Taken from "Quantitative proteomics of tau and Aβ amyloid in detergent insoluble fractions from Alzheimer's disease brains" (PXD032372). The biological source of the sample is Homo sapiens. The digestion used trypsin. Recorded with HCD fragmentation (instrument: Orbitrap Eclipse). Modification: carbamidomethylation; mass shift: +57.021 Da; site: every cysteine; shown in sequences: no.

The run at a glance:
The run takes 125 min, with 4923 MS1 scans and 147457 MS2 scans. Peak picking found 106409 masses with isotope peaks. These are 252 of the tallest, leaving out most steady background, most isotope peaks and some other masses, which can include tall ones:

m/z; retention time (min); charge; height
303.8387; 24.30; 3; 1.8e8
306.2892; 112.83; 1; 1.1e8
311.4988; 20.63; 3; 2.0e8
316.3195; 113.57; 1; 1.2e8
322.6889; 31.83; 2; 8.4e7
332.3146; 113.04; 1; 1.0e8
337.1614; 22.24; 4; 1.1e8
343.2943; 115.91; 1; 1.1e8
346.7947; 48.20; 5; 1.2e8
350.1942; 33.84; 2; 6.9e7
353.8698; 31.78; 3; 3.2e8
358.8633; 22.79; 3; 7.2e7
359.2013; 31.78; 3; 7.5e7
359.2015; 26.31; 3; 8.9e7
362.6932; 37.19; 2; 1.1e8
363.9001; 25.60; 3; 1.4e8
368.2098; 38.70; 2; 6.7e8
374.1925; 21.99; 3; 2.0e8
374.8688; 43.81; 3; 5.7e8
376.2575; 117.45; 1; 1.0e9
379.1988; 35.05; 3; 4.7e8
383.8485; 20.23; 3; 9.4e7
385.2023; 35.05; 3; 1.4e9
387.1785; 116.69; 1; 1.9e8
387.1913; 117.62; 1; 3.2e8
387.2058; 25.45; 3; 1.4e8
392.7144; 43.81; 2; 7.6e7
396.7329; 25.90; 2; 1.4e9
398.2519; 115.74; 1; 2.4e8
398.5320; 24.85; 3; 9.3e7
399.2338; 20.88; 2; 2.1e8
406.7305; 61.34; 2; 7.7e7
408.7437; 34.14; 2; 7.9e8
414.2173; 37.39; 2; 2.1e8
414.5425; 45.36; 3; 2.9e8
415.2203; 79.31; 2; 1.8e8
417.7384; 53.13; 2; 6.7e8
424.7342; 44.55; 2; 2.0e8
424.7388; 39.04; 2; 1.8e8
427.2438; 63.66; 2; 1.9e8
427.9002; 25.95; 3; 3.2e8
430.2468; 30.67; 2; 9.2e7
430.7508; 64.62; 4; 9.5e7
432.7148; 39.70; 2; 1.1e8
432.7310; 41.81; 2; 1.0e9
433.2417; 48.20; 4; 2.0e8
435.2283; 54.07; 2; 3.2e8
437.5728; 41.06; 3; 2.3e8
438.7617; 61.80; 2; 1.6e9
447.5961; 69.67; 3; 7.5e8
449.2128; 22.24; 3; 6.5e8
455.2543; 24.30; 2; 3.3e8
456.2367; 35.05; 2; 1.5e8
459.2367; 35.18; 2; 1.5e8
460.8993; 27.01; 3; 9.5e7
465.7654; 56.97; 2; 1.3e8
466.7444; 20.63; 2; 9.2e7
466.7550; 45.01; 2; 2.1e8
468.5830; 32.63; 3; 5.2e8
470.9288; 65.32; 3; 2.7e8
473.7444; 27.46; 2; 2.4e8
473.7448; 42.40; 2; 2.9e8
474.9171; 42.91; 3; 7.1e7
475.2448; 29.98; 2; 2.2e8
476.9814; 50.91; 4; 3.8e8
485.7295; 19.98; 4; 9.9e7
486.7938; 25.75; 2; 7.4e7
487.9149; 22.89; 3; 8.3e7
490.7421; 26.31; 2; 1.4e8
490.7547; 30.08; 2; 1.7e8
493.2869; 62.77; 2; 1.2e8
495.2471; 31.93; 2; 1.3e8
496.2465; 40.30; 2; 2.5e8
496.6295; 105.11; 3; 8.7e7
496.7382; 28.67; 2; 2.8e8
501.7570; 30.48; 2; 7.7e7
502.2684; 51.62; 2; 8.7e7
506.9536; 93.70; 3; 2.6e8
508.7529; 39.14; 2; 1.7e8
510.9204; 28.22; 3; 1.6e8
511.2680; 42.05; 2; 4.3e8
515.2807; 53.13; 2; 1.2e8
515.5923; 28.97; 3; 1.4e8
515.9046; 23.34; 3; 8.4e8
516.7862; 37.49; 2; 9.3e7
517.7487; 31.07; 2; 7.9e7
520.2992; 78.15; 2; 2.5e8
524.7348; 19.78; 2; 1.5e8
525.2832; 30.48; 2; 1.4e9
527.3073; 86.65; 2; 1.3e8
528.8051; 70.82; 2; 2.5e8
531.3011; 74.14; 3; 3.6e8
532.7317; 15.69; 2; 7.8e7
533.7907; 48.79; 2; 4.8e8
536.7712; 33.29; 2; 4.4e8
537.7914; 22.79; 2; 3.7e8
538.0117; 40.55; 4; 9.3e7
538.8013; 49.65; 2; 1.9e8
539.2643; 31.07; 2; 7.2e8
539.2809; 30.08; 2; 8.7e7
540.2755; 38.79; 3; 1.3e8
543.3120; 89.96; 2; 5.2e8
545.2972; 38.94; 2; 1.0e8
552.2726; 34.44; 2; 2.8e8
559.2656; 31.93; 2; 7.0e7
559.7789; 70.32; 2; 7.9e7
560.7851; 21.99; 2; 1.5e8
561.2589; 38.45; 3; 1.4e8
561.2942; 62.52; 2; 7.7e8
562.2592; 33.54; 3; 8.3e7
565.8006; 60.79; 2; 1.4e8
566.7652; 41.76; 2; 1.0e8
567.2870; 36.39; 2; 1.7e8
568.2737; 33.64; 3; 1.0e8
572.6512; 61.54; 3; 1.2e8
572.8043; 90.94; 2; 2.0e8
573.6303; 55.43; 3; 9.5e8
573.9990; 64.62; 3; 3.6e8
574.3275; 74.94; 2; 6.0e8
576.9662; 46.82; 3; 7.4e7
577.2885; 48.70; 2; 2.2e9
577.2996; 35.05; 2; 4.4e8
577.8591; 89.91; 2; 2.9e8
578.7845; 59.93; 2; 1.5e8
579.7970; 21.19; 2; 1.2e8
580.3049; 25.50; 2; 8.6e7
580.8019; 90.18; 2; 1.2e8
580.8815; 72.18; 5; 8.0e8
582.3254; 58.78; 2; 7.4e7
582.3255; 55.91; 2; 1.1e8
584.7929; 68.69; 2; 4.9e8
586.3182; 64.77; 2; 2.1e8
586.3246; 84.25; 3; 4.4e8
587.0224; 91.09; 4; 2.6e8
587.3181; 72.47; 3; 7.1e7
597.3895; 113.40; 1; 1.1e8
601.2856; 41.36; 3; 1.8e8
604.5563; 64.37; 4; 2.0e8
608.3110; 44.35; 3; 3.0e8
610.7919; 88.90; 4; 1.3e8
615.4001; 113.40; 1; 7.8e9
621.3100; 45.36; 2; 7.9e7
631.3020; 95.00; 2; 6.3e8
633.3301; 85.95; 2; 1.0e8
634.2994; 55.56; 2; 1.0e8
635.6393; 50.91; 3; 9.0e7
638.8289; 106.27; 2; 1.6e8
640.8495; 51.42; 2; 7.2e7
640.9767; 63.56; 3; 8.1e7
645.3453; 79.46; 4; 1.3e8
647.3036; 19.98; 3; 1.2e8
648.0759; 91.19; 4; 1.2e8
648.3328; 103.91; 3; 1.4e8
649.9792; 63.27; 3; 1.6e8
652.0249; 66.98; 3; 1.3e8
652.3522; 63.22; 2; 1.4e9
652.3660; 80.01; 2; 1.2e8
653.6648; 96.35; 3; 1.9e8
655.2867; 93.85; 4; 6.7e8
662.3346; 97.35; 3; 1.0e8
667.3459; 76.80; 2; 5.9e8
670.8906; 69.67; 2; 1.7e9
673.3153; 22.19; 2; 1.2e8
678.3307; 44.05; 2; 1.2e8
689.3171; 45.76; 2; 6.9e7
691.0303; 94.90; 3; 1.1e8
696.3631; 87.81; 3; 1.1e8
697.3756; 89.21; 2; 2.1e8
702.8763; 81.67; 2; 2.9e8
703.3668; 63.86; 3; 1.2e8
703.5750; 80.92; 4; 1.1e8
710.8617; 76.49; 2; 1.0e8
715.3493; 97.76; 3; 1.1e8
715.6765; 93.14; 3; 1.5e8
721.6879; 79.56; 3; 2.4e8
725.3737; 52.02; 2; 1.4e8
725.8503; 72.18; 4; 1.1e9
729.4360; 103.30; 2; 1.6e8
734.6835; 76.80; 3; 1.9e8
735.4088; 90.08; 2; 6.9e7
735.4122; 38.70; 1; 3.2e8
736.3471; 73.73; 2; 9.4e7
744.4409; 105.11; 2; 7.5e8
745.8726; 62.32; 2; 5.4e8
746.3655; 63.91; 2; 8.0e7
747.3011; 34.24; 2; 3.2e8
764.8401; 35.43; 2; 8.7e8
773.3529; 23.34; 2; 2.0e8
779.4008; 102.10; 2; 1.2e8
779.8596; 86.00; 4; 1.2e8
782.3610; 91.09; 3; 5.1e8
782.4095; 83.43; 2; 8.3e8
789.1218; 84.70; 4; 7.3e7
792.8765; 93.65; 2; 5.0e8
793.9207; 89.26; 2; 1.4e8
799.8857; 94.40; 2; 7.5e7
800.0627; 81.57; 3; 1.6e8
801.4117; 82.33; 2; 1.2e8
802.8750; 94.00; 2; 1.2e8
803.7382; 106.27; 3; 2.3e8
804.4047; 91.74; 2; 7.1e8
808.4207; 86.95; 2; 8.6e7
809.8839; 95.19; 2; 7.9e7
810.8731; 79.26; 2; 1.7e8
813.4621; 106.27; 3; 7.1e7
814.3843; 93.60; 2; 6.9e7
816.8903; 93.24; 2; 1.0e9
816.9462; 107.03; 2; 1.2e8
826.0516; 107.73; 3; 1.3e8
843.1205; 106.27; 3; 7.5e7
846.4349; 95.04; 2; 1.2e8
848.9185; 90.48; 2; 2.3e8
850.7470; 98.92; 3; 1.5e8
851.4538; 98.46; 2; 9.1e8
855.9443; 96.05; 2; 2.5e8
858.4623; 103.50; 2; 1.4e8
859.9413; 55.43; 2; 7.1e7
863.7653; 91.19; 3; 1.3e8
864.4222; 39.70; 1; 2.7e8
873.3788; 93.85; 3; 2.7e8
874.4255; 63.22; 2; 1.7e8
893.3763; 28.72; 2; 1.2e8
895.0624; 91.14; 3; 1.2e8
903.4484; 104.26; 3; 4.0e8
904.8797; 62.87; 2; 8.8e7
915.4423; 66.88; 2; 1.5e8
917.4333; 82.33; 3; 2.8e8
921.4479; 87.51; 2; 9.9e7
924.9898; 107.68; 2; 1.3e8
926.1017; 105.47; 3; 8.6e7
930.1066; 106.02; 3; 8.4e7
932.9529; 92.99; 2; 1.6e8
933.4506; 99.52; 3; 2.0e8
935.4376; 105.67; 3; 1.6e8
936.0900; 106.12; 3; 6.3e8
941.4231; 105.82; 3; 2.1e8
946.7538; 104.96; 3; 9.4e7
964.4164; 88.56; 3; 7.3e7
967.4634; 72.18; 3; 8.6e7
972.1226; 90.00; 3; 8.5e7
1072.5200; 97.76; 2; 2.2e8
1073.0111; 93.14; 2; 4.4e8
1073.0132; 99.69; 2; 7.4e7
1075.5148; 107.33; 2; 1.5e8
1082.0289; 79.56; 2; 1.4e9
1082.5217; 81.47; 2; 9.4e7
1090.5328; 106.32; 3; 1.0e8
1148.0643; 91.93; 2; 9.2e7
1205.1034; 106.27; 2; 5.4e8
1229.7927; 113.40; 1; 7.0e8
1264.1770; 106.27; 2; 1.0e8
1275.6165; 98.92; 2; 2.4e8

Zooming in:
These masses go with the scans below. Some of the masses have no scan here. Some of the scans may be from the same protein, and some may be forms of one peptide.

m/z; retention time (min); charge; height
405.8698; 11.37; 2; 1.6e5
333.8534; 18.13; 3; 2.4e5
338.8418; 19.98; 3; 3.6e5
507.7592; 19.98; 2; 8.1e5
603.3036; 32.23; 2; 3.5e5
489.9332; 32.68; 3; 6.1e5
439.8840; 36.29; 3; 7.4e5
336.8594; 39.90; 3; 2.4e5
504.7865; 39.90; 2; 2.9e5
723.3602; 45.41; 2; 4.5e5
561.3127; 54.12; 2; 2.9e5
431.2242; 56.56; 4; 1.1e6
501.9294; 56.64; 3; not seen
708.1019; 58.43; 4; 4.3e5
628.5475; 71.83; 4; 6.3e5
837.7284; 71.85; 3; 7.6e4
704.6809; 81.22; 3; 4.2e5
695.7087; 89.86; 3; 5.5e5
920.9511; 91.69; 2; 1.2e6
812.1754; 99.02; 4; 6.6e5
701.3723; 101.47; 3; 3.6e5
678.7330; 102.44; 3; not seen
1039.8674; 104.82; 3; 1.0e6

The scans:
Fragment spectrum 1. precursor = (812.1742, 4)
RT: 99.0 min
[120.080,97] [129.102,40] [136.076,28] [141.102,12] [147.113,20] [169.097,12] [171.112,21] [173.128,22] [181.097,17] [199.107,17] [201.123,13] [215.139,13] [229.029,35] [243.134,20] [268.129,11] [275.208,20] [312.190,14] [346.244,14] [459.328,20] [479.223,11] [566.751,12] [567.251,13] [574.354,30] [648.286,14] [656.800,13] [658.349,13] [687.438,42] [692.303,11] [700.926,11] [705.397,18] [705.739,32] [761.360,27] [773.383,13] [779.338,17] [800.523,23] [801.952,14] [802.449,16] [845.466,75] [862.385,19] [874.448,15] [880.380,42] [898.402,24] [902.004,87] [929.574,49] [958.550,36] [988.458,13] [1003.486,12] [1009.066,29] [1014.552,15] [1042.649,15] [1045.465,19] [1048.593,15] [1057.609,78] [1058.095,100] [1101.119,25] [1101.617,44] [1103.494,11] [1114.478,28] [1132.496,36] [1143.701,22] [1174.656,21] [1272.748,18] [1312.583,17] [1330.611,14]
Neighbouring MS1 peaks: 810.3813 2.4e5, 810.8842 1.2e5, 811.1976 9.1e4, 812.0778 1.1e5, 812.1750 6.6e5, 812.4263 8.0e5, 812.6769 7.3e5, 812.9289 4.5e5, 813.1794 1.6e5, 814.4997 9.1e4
Putative peptide: APYFSGSSTFSPTILSSDKETIEIIDLAKK - 0.98
Annotation:
- 120.08: immonium F
- 129.10: y1-H2O
- 136.08: immonium Y
- 141.10: a2
- 147.11: y1
- 169.10: b2
- 171.11: internal PT-CO
- 173.13: internal LS-CO
- 181.10: internal PT-H2O
- 199.11: internal PT
- 201.12: internal LS
- 215.14: internal TI
- 243.13: internal IE
- 275.21: y2
- 312.19: internal PTI
- 346.24: y3
- 459.33: y4
- 479.22: b4
- 574.35: y5
- 687.44: y6
- 692.30: b7-H2O
- 700.93: y12²⁺
- 705.40: y19³⁺
- 779.34: b8-H2O
- 800.52: y7
- 801.95: y14²⁺
- 802.45: y14²⁺ 13C
- 845.47: y15²⁺
- 880.38: b9-H2O
- 898.40: b9
- 902.00: y16²⁺
- 929.57: y8
- 958.55: y17²⁺
- 1009.07: y18²⁺
- 1042.65: y9
- 1045.47: b10
- 1048.59: y19-H2O²⁺
- 1057.61: y19²⁺
- 1101.12: y20²⁺
- 1101.62: y20²⁺ 13C
- 1114.48: b11-H2O
- 1132.50: b11
- 1143.70: y10
- 1174.66: y21²⁺
- 1272.75: y11
- 1312.58: b13-H2O
- 1330.61: b13

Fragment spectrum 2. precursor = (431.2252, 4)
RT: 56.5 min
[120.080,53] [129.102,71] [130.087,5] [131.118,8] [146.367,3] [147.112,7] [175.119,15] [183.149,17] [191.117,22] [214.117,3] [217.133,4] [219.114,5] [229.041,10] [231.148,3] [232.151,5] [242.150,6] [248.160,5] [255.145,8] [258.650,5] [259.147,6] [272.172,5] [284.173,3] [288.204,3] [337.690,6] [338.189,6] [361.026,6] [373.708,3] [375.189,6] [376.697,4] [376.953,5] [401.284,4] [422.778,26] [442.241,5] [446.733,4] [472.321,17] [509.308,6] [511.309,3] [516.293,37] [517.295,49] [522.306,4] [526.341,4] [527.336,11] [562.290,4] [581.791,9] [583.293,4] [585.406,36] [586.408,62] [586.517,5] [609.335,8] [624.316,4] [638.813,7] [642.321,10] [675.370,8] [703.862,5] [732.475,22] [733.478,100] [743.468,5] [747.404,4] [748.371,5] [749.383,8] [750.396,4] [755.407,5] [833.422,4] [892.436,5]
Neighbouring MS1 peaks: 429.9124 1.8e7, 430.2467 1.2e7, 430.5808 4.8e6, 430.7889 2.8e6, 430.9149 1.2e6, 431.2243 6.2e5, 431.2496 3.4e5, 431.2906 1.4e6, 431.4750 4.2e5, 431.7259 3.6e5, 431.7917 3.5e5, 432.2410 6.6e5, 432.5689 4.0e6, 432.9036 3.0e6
Putative peptide: AFPLQCIHIAEGHTK - 0.99
Annotation:
- 120.08: immonium F
- 129.10: y1-H2O
- 130.09: y1-NH3
- 147.11: y1
- 191.12: a2
- 219.11: b2
- 248.16: y2
- 376.70: y13⁴⁺
- 442.24: y4
- 446.73: y8²⁺
- 583.29: y10²⁺
- 624.32: y6-H2O
- 638.81: y11-NH3²⁺
- 642.32: y6
- 703.86: y12²⁺
- 755.41: y7
Probably co-isolated: KFLALLR, charge 2, m/z 430.79; its peaks: y1 175.12, y2 288.20, y3 401.28, y4 472.32, y5 585.41, y6 732.48

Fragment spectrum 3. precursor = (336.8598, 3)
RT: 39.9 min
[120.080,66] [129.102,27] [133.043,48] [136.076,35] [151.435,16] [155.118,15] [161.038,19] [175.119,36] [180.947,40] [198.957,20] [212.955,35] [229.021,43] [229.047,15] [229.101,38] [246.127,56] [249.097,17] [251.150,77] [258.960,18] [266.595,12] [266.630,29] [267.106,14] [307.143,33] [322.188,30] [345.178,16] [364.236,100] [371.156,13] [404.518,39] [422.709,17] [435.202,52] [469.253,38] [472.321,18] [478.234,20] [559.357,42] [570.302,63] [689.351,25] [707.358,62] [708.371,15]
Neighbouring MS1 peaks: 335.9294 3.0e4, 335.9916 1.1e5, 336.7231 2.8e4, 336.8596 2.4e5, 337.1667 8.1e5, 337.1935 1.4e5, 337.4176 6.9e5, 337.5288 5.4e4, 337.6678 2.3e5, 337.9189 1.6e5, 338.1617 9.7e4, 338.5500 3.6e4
Putative peptide: LHLLPGACK - 0.98
Annotation:
- 129.10: y1-H2O
- 133.04: immonium C(cam)
- 251.15: b2
- 266.63: y5²⁺
- 307.14: y2
- 364.24: b3
- 435.20: y4

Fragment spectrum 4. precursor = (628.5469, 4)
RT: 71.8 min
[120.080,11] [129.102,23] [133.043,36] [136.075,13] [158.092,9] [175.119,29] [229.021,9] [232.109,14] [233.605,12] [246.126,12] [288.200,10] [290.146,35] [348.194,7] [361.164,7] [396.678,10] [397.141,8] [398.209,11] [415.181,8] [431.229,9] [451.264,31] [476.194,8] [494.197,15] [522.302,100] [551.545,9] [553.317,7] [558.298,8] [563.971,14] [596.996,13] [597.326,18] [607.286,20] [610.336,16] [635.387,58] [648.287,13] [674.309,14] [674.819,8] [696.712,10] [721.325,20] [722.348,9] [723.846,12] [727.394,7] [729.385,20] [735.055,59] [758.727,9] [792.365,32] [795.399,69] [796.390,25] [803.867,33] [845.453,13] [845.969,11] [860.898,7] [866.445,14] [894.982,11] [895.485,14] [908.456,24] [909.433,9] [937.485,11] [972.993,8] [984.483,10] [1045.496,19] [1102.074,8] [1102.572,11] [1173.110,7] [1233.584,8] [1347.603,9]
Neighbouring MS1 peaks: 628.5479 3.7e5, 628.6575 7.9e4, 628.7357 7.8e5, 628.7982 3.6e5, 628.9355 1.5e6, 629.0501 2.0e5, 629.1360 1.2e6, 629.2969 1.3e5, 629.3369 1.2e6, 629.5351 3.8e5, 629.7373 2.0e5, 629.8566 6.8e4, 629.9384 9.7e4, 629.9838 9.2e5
Putative peptide: GHDSPINAICVNSTHIFTAADDR - 0.99
Annotation:
- 120.08: immonium F
- 133.04: immonium C(cam)
- 158.09: y1-NH3
- 175.12: y1
- 290.15: y2
- 361.16: b7²⁺
- 396.68: b8²⁺
- 397.14: b4
- 476.19: b5-H2O
- 494.20: b5
- 607.29: b6
- 648.29: y6
- 674.31: y12²⁺
- 721.33: b7
- 723.85: y13²⁺
- 792.37: b8
- 803.87: y14²⁺
- 908.46: y8
- 1045.50: y9
- 1233.58: y11
- 1347.60: y12
Probably co-isolated: NSKPIHTTILNPHVHVIGEDAACIAYIR, charge 5, m/z 628.73; its peaks: y2 288.20, y3 451.26, y4 522.30, y5 635.39, y7 866.45, y8 937.49

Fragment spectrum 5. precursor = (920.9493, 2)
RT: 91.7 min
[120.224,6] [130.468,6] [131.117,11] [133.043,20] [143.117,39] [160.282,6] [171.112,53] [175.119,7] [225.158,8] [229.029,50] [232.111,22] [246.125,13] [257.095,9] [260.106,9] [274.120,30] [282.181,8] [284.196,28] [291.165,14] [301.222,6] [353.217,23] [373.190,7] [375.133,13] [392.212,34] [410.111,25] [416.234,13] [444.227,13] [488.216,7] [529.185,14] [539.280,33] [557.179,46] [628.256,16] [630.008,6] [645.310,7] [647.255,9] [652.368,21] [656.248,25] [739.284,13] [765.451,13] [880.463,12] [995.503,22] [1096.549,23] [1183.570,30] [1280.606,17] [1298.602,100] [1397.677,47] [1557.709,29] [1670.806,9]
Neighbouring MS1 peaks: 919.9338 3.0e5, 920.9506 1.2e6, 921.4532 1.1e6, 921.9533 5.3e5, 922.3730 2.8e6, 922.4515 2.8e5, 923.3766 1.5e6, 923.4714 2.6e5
Putative peptide: AVLCVDSTDDLLFTGSK - 0.99
Annotation:
- 133.04: immonium C(cam)
- 143.12: a2
- 171.11: b2
- 232.11: internal CV-CO
- 246.13: internal LC-CO
- 260.11: internal CV
- 274.12: internal LC
- 284.20: b3
- 291.17: y3
- 373.19: internal VLC
- 375.13: internal CVD
- 392.21: y4
- 416.23: a4
- 444.23: b4
- 488.22: internal LCVD
- 539.28: y5
- 652.37: y6
- 765.45: y7
- 995.50: y9
- 1096.55: y10
- 1183.57: y11
- 1280.61: y12-H2O
- 1298.60: y12
- 1397.68: y13
- 1557.71: y14
- 1670.81: y15

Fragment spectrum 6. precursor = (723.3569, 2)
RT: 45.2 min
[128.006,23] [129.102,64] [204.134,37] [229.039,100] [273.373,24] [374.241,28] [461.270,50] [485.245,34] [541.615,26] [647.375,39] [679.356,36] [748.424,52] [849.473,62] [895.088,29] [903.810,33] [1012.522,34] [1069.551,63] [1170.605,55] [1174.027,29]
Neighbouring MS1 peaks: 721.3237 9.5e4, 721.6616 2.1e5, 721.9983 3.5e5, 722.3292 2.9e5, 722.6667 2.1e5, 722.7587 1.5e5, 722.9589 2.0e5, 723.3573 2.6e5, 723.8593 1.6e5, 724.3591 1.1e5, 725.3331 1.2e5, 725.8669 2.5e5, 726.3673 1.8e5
Putative peptide: SSTTGYTTSVSGLGK - 0.99
Annotation:
- 129.10: y1-H2O
- 204.13: y2
- 374.24: y4
- 461.27: y5
- 647.38: y7
- 748.42: y8
- 849.47: y9
- 1012.52: y10
- 1069.55: y11
- 1170.61: y12

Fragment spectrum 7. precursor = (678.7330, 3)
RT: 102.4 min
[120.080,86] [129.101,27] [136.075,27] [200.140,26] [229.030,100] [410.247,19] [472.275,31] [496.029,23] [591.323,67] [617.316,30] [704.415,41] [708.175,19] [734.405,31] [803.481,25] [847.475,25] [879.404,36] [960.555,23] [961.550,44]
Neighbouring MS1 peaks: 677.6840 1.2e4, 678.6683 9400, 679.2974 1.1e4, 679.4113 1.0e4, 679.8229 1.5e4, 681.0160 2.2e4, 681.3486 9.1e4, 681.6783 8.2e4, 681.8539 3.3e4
Putative peptide: VLGHVNNILISAVLPTAFR - 0.90
Annotation:
- 120.08: immonium F
- 472.28: b9-NH3²⁺
- 591.32: y5
- 704.42: y6
- 734.41: b7
- 803.48: y7
- 847.48: b8
- 960.56: b9
- 961.55: y9

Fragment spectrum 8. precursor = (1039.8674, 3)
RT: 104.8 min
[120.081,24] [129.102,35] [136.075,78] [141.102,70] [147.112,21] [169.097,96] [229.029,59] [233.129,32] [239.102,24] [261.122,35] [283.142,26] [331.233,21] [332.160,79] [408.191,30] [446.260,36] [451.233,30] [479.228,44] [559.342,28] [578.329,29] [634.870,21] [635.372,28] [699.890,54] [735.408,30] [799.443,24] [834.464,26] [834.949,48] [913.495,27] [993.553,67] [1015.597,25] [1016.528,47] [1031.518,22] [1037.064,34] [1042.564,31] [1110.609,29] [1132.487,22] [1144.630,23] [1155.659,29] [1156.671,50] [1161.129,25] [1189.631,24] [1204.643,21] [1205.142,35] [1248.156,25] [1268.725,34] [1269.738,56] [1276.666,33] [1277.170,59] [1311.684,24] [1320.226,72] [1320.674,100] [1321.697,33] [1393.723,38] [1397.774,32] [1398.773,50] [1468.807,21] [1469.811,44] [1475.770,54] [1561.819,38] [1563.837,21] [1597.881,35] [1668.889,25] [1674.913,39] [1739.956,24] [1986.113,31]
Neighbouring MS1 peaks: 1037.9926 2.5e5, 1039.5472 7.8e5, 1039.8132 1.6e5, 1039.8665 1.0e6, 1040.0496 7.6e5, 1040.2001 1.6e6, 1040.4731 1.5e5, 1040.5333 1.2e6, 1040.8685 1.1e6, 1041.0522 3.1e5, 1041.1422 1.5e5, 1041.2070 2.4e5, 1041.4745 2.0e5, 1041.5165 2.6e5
Against scan 1, the neutral mass is about 128.09 Da lighter. The peaks in common include scan 1's b2, b4, b11 and y1. Moved by the same mass, divided by the ion's charge: that scan's y4 to 331.23 (y3 here), y5 to 446.26 (y4 here), y6 to 559.34 (y5 here), y10 to 1015.60 (y9 here), y19²⁺ to 993.55 (y18²⁺ here).
Putative peptide: APYFSGSSTFSPTILSSDKETIEIIDLAK - 0.99
Annotation:
- 120.08: immonium F
- 129.10: y1-H2O
- 136.08: immonium Y
- 141.10: a2
- 147.11: y1
- 169.10: b2
- 331.23: y3
- 332.16: b3
- 408.19: internal PYF
- 446.26: y4
- 451.23: a4
- 479.23: b4
- 559.34: y5
- 993.55: y18²⁺
- 1015.60: y9
- 1037.06: y19²⁺
- 1110.61: y20²⁺
- 1132.49: b11
- 1144.63: y10
- 1161.13: y21²⁺
- 1204.64: y22²⁺
- 1205.14: y22²⁺ 13C
- 1248.16: y23²⁺
- 1276.67: y24²⁺
- 1277.17: y24²⁺ 13C
- 1311.68: y25-NH3²⁺
- 1393.72: y26²⁺
- 1561.82: y14
- 1674.91: y15
- 1986.11: y18

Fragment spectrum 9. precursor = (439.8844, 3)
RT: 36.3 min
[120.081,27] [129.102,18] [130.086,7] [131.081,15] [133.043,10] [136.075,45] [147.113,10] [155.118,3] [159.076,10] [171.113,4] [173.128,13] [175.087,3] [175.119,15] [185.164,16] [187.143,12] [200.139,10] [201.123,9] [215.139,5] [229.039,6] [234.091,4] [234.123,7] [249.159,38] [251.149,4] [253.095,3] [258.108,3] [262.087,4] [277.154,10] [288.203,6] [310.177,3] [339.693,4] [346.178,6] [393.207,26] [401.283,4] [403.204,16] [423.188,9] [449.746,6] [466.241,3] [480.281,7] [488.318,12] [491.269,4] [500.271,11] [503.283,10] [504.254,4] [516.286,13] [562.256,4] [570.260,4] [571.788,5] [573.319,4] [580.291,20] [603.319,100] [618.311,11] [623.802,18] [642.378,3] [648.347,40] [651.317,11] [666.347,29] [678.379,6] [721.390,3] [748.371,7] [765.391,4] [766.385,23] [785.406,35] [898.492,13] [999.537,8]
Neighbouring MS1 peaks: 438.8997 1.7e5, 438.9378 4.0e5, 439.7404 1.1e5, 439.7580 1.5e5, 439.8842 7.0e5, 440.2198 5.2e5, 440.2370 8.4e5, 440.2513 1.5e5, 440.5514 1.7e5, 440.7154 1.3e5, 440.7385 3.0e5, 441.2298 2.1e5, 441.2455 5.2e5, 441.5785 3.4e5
Putative peptide: ASCTLHCSILR - 0.99
Annotation:
- 131.08: a2
- 133.04: immonium C(cam)
- 159.08: b2
- 175.12: y1
- 288.20: y2
- 393.21: y6²⁺
- 401.28: y3
- 449.75: y7²⁺
- 488.32: y4
- 491.27: y8-H2O²⁺
- 500.27: y8²⁺
- 580.29: y9²⁺
- 623.80: y10²⁺
- 648.35: y5
- 785.41: y6
- 898.49: y7
- 999.54: y8

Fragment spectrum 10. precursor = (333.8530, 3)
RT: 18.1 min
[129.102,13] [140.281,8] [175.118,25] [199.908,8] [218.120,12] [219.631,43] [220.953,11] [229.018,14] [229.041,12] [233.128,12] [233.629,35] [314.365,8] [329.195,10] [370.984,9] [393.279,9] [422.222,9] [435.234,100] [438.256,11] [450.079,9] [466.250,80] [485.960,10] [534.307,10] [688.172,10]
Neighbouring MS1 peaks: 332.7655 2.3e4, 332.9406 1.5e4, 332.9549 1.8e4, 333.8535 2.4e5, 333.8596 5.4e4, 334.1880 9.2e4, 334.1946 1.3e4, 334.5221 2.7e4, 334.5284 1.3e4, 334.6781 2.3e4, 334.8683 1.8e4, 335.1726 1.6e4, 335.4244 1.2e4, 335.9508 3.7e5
Putative peptide: RATHVPYR - 0.99
Annotation:
- 175.12: y1
- 218.12: y3²⁺
- 233.63: b4²⁺
- 329.20: b3
- 422.22: y7²⁺
- 435.23: y3
- 438.26: a4
- 466.25: b4
- 534.31: y4

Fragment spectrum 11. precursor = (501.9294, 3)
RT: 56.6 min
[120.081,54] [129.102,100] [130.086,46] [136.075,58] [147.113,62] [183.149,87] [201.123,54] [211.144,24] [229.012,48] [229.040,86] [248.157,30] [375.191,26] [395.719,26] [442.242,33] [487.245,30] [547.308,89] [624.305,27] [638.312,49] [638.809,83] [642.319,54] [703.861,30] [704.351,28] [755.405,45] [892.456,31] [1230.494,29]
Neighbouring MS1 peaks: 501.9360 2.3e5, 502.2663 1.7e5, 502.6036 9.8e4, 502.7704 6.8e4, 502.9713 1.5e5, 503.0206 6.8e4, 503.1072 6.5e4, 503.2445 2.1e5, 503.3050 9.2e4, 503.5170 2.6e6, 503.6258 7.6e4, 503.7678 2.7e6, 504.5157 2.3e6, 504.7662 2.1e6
Against scan 2, this peptide measures about 218.11 Da lighter. Shared peaks include that scan's y1, y2, y4, y6, y7 and y12²⁺.
Putative peptide: PLQCIHIAEGHTK - 0.99
Annotation:
- 129.10: y1-H2O
- 130.09: y1-NH3
- 147.11: y1
- 183.15: a2
- 211.14: b2
- 248.16: y2
- 375.19: b6²⁺
- 442.24: y4
- 624.31: y6-H2O
- 638.31: y11-H2O²⁺
- 638.81: y11-NH3²⁺
- 642.32: y6
- 703.86: y12²⁺
- 755.41: y7
- 892.46: y8

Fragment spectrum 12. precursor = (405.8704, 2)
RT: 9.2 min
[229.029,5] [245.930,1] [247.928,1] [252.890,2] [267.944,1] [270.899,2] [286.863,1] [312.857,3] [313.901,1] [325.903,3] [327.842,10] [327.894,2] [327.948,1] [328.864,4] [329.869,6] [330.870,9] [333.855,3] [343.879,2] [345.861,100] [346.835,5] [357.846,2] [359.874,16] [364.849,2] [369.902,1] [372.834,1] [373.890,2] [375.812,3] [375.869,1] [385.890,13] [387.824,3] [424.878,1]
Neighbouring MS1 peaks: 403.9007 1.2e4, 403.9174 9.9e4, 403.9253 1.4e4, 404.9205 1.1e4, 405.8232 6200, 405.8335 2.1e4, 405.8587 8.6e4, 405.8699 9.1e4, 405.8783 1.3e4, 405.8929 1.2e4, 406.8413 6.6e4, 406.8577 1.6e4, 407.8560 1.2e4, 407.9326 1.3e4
Putative peptide: not identified

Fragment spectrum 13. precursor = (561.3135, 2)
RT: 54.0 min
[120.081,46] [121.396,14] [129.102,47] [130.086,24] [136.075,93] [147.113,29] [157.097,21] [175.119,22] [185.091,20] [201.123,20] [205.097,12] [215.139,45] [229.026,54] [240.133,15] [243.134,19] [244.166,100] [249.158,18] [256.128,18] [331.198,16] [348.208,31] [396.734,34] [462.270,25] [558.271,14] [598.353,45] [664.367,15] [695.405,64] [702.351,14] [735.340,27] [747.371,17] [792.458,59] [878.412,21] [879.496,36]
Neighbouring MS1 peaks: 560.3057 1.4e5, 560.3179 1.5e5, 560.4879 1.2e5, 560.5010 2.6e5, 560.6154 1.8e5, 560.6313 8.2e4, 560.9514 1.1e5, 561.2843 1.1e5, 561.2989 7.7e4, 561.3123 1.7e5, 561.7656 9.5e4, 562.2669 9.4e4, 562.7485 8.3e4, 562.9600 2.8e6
Putative peptide: ELSPPPGLPSK - 0.98
Annotation:
- 129.10: y1-H2O
- 130.09: y1-NH3
- 147.11: y1
- 215.14: a2
- 243.13: b2
- 331.20: y3
- 348.21: y7²⁺
- 396.73: y8²⁺
- 462.27: internal PPPGL
- 598.35: y6
- 695.41: y7
- 792.46: y8
- 879.50: y9

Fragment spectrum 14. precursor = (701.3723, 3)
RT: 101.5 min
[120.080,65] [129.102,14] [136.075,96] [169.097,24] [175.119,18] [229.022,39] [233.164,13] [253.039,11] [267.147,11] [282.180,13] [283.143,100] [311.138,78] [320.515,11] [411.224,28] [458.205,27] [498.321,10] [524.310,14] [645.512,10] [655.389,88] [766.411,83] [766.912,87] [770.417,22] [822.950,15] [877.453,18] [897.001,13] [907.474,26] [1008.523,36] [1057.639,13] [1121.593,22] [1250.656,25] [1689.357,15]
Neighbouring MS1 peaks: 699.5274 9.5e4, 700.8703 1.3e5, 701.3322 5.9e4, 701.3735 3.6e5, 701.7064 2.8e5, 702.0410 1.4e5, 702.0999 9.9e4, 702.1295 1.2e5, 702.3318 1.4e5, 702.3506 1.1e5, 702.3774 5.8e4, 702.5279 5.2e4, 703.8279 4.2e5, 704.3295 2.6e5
Putative peptide: YFFLPAIELTHDPVANVR - 0.99
Annotation:
- 120.08: immonium F
- 136.08: immonium Y
- 169.10: internal PA
- 175.12: y1
- 282.18: internal LPA
- 283.14: a2
- 311.14: b2
- 411.22: internal PAIE
- 458.21: b3
- 524.31: internal PAIEL
- 655.39: y6
- 766.41: y14²⁺
- 766.91: y14²⁺ 13C
- 770.42: y7
- 822.95: y15²⁺
- 907.47: y8
- 1008.52: y9
- 1121.59: y10
- 1250.66: y11

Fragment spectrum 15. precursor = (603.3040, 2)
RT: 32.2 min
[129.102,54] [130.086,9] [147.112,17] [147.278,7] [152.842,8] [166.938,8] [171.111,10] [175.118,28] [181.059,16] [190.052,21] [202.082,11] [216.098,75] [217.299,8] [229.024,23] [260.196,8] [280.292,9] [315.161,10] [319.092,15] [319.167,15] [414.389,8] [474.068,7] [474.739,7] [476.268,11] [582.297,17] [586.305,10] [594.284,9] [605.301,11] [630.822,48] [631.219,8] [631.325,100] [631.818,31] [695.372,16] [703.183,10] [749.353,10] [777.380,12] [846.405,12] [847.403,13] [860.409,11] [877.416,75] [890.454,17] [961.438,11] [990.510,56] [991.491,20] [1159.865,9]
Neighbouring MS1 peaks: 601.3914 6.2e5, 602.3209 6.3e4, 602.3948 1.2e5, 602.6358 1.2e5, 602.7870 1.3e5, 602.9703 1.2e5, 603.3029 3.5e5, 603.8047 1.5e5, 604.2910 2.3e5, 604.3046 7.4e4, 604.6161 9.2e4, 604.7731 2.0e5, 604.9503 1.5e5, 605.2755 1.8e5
Putative peptide: SQIGNTESELK - 0.90
Annotation:
- 129.10: y1-H2O
- 130.09: y1-NH3
- 147.11: y1
- 216.10: b2
- 260.20: y2
- 476.27: y4
- 860.41: y8-NH3
- 877.42: y8
- 990.51: y9

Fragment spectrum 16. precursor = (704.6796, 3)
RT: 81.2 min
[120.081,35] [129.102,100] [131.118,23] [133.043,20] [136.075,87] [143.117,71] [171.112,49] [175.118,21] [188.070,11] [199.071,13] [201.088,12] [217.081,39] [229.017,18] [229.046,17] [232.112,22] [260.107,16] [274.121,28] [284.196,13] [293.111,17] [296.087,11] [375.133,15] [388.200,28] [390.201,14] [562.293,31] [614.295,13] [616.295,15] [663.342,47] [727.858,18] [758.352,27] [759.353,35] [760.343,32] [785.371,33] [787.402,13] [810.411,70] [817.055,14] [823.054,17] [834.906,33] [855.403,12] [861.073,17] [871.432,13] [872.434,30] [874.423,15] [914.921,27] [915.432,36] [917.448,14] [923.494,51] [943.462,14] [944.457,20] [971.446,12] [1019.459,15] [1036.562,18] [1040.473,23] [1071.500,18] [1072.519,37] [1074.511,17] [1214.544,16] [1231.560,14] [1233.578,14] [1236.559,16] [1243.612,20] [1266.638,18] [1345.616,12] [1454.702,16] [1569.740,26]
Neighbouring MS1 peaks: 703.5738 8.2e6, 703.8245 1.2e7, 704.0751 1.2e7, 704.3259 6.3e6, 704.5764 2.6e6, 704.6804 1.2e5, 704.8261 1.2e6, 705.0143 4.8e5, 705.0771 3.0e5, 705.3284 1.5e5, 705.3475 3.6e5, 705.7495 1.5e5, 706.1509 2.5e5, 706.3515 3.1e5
Against scan 5, the neutral mass is about 271.13 Da heavier. Shared peaks include that scan's b2 and b3. Shifted by that mass: scan 5's y3 to 562.29 (y5 here), y4 to 663.34 (y6 here), y5 to 810.41 (y7 here), y6 to 923.49 (y8 here), y7 to 1036.56 (y9 here).
Putative peptide: AVLCVDSTDDLLFTGSKDR - 0.99
Annotation:
- 120.08: immonium F
- 133.04: immonium C(cam)
- 143.12: a2
- 171.11: b2
- 175.12: y1
- 284.20: b3
- 375.13: internal CVD
- 562.29: y5
- 663.34: y6
- 727.86: y13²⁺
- 785.37: y14²⁺
- 810.41: y7
- 834.91: y15²⁺
- 914.92: y16²⁺
- 923.49: y8
- 1036.56: y9
- 1266.64: y11
- 1454.70: y13
- 1569.74: y14
Probably co-isolated: KMGAPESGLAEYLFDKHTLGDSDNES, charge 4, m/z 703.57; its peaks: b4 388.20, b6 614.30, b8 758.35, b9 871.43

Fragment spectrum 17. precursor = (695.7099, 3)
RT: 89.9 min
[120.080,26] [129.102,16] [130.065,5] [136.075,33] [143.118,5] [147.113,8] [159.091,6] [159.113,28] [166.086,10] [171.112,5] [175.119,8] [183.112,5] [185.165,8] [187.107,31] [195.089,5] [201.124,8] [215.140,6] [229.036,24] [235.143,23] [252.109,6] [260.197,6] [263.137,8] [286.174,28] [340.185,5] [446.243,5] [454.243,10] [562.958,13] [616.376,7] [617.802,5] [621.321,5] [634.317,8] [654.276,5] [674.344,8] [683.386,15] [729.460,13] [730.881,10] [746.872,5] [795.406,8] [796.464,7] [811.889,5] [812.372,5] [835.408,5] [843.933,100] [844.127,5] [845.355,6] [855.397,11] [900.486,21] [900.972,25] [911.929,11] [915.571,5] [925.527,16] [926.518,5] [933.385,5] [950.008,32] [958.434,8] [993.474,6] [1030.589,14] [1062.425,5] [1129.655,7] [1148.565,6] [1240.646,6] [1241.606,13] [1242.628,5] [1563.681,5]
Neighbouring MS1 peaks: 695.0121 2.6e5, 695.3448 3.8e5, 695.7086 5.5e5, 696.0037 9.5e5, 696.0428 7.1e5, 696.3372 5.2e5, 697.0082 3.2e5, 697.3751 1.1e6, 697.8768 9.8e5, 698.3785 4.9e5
Putative peptide: SVVLPELIELSRDEGSSVR - 0.99
Annotation:
- 159.11: a2
- 175.12: y1
- 187.11: b2
- 286.17: b3
- 340.19: internal LPE
- 617.80: y11²⁺
- 634.32: y6
- 674.34: y12²⁺
- 730.88: y13²⁺
- 795.41: y14²⁺
- 843.93: y15²⁺
- 900.49: y16²⁺
- 950.01: y17²⁺

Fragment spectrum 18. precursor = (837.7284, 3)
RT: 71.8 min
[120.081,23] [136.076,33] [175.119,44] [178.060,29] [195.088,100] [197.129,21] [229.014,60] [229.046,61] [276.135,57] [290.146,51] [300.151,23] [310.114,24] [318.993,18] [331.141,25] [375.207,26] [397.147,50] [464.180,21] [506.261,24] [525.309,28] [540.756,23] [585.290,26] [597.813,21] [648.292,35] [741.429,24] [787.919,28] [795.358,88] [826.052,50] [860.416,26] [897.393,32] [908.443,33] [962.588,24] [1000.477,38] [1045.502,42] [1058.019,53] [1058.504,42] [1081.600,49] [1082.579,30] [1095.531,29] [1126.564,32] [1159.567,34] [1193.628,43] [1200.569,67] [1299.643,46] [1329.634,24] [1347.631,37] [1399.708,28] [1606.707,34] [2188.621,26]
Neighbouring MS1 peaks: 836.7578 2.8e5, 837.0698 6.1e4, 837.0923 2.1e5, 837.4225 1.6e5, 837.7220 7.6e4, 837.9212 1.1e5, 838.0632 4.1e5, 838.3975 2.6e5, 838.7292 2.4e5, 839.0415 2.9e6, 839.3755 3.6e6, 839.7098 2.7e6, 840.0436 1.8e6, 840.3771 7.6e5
The same neutral mass as scan 4, in a different charge state and at about the same time. Shared peaks include scan 4's b4, y1, y2, y6, y8, y9 and y12.
Putative peptide: GHDSPINAICVNSTHIFTAADDR - 0.99
Annotation:
- 120.08: immonium F
- 175.12: y1
- 195.09: b2
- 290.15: y2
- 310.11: b3
- 397.15: b4
- 648.29: y6
- 795.36: y7
- 860.42: y15²⁺
- 908.44: y8
- 1000.48: y18-H2O²⁺
- 1045.50: y9
- 1058.02: y19²⁺
- 1329.63: y12-H2O
- 1347.63: y12
- 1606.71: y14

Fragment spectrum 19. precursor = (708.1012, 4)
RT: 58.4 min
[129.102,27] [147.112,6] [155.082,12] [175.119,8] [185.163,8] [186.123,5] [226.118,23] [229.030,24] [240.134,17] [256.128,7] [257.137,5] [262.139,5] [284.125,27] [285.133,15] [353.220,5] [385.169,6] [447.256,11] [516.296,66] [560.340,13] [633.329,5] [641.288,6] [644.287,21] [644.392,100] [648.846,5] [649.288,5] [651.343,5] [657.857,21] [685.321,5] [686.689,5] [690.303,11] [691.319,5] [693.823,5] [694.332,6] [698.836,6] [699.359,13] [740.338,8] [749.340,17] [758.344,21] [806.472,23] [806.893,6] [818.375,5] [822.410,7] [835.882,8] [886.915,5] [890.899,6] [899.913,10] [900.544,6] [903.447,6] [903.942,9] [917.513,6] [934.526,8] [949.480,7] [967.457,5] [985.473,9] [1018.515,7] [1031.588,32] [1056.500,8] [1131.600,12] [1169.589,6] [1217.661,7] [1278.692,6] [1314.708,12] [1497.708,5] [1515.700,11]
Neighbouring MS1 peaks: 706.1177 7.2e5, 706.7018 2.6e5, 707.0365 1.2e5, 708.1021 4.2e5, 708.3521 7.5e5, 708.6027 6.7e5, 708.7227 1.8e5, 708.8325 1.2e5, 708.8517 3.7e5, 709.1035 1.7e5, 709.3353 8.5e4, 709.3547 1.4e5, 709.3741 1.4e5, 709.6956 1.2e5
Putative peptide: EKIEGCHICTSVTPGEPQVFLGKDK - 0.90
Annotation:
- 129.10: y1-H2O
- 147.11: y1
- 240.13: b2-H2O
- 256.13: internal TPG
- 262.14: y2
- 284.13: internal PGE
- 353.22: b3-H2O
- 385.17: internal TPGE
- 447.26: y4
- 516.30: y9²⁺
- 560.34: y5
- 648.85: y12-H2O²⁺
- 649.29: b11-H2O²⁺
- 657.86: y12²⁺
- 749.34: b13-H2O²⁺
- 758.34: b13²⁺
- 806.47: y7
- 890.90: b16-H2O²⁺
- 899.91: b16²⁺
- 917.51: y8-NH3
- 934.53: y8
- 967.46: b8
- 1031.59: y9
- 1217.66: y11
- 1314.71: y12
- 1497.71: b13-H2O
- 1515.70: b13

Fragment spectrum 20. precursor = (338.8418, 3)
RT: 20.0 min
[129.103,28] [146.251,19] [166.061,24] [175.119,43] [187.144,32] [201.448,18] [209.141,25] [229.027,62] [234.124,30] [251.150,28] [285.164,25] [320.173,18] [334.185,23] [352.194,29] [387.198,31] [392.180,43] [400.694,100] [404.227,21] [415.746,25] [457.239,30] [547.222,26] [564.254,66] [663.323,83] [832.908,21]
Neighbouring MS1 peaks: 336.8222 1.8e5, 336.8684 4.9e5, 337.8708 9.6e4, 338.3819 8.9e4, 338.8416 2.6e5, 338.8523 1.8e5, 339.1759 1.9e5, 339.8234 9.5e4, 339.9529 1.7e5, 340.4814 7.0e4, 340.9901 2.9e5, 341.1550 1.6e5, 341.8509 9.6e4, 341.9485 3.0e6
Putative peptide: TIHVCQTR - 0.99
Annotation:
- 175.12: y1
- 187.14: a2
- 251.15: internal IH
- 334.19: b3-H2O
- 352.19: b3
- 387.20: y3-NH3
- 392.18: y6-NH3²⁺
- 400.69: y6²⁺
- 404.23: y3
- 457.24: y7²⁺
- 547.22: y4-NH3
- 564.25: y4
- 663.32: y5

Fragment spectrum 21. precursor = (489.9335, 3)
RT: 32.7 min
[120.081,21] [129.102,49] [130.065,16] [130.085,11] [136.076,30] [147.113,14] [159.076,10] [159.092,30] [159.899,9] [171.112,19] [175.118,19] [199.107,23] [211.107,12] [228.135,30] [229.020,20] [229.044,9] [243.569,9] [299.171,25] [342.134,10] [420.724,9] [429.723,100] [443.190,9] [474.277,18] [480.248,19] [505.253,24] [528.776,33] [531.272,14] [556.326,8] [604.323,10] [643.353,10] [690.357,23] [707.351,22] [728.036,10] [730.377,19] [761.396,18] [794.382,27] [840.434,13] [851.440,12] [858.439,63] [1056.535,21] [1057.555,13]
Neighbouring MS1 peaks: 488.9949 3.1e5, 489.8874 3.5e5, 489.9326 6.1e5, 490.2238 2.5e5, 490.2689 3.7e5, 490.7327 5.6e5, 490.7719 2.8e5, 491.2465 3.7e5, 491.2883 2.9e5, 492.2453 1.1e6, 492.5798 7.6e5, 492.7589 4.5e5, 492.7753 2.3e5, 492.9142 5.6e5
Putative peptide: VQALPTPATN(+0.98)GNRK - 0.95
Annotation:
- 129.10: y1-H2O
- 130.09: y1-NH3
- 147.11: y1
- 171.11: internal PT-CO
- 199.11: internal PT
- 211.11: b2-NH3
- 228.14: b2
- 299.17: b3
- 420.72: y8-H2O²⁺
- 429.72: y8²⁺
- 474.28: y4
- 480.25: y9²⁺
- 528.78: y10²⁺
- 690.36: y6
- 761.40: y7
- 840.43: y8-H2O
- 858.44: y8
- 1056.54: y10

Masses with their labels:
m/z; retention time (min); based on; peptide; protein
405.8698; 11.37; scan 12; unknown; -
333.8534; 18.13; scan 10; RATHVPYR; KIF21A
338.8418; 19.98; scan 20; TIHVCQTR; KIF21A
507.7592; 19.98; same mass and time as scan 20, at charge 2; TIHVCQTR; KIF21A
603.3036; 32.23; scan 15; SQIGNTESELK; GDAP1
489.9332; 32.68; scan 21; VQALPTPATN(+0.98)GNRK; KIF21A
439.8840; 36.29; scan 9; ASCTLHCSILR; DOC2A
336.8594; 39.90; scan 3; LHLLPGACK; DOC2A
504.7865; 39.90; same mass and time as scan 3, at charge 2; LHLLPGACK; DOC2A
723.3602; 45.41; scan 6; SSTTGYTTSVSGLGK; PPP4R4
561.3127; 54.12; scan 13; ELSPPPGLPSK; KIF21A
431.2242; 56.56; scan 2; AFPLQCIHIAEGHTK; KIF21A
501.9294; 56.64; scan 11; PLQCIHIAEGHTK; KIF21A
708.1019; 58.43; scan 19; EKIEGCHICTSVTPGEPQVFLGKDK; KIF21A
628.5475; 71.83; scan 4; GHDSPINAICVNSTHIFTAADDR; KIF21A
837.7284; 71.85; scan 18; GHDSPINAICVNSTHIFTAADDR; KIF21A
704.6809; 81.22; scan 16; AVLCVDSTDDLLFTGSKDR; KIF21A
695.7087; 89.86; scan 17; SVVLPELIELSRDEGSSVR; PPP4R4
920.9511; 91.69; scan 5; AVLCVDSTDDLLFTGSK; KIF21A
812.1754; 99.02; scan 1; APYFSGSSTFSPTILSSDKETIEIIDLAKK; KIF21A
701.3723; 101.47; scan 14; YFFLPAIELTHDPVANVR; PPP4R4
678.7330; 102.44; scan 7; VLGHVNNILISAVLPTAFR; GDAP1
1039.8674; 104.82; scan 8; APYFSGSSTFSPTILSSDKETIEIIDLAK; KIF21A

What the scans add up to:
- Scans 1, 2, 4, 5, 8, 10, 11, 13, 16, 18, 19, 20 and 21: 12 peptides of Kinesin-like protein KIF21A (KIF21A, Q7Z4S6). These scans cover residues 23-47, 231-238, 317-324, 514-543, 889-902, 1210-1220, 1334-1367 and 1624-1646 of its 1674 residues.
- Scans 3 and 9: 2 peptides of Double C2-like domain-containing protein alpha (DOC2A, Q14183). These scans cover residues 102-112 and 131-139 of its 400 residues.
- Scans 6, 14 and 17: 3 peptides of Serine/threonine-protein phosphatase 4 regulatory subunit 4 (PPP4R4, Q6NUP7). These scans cover residues 250-268, 605-622 and 795-809 of its 873 residues.
- Scans 7 and 15: 2 peptides of Ganglioside-induced differentiation-associated protein 1 (GDAP1, Q8TB36). These scans cover residues 162-172 and 292-310 of its 358 residues.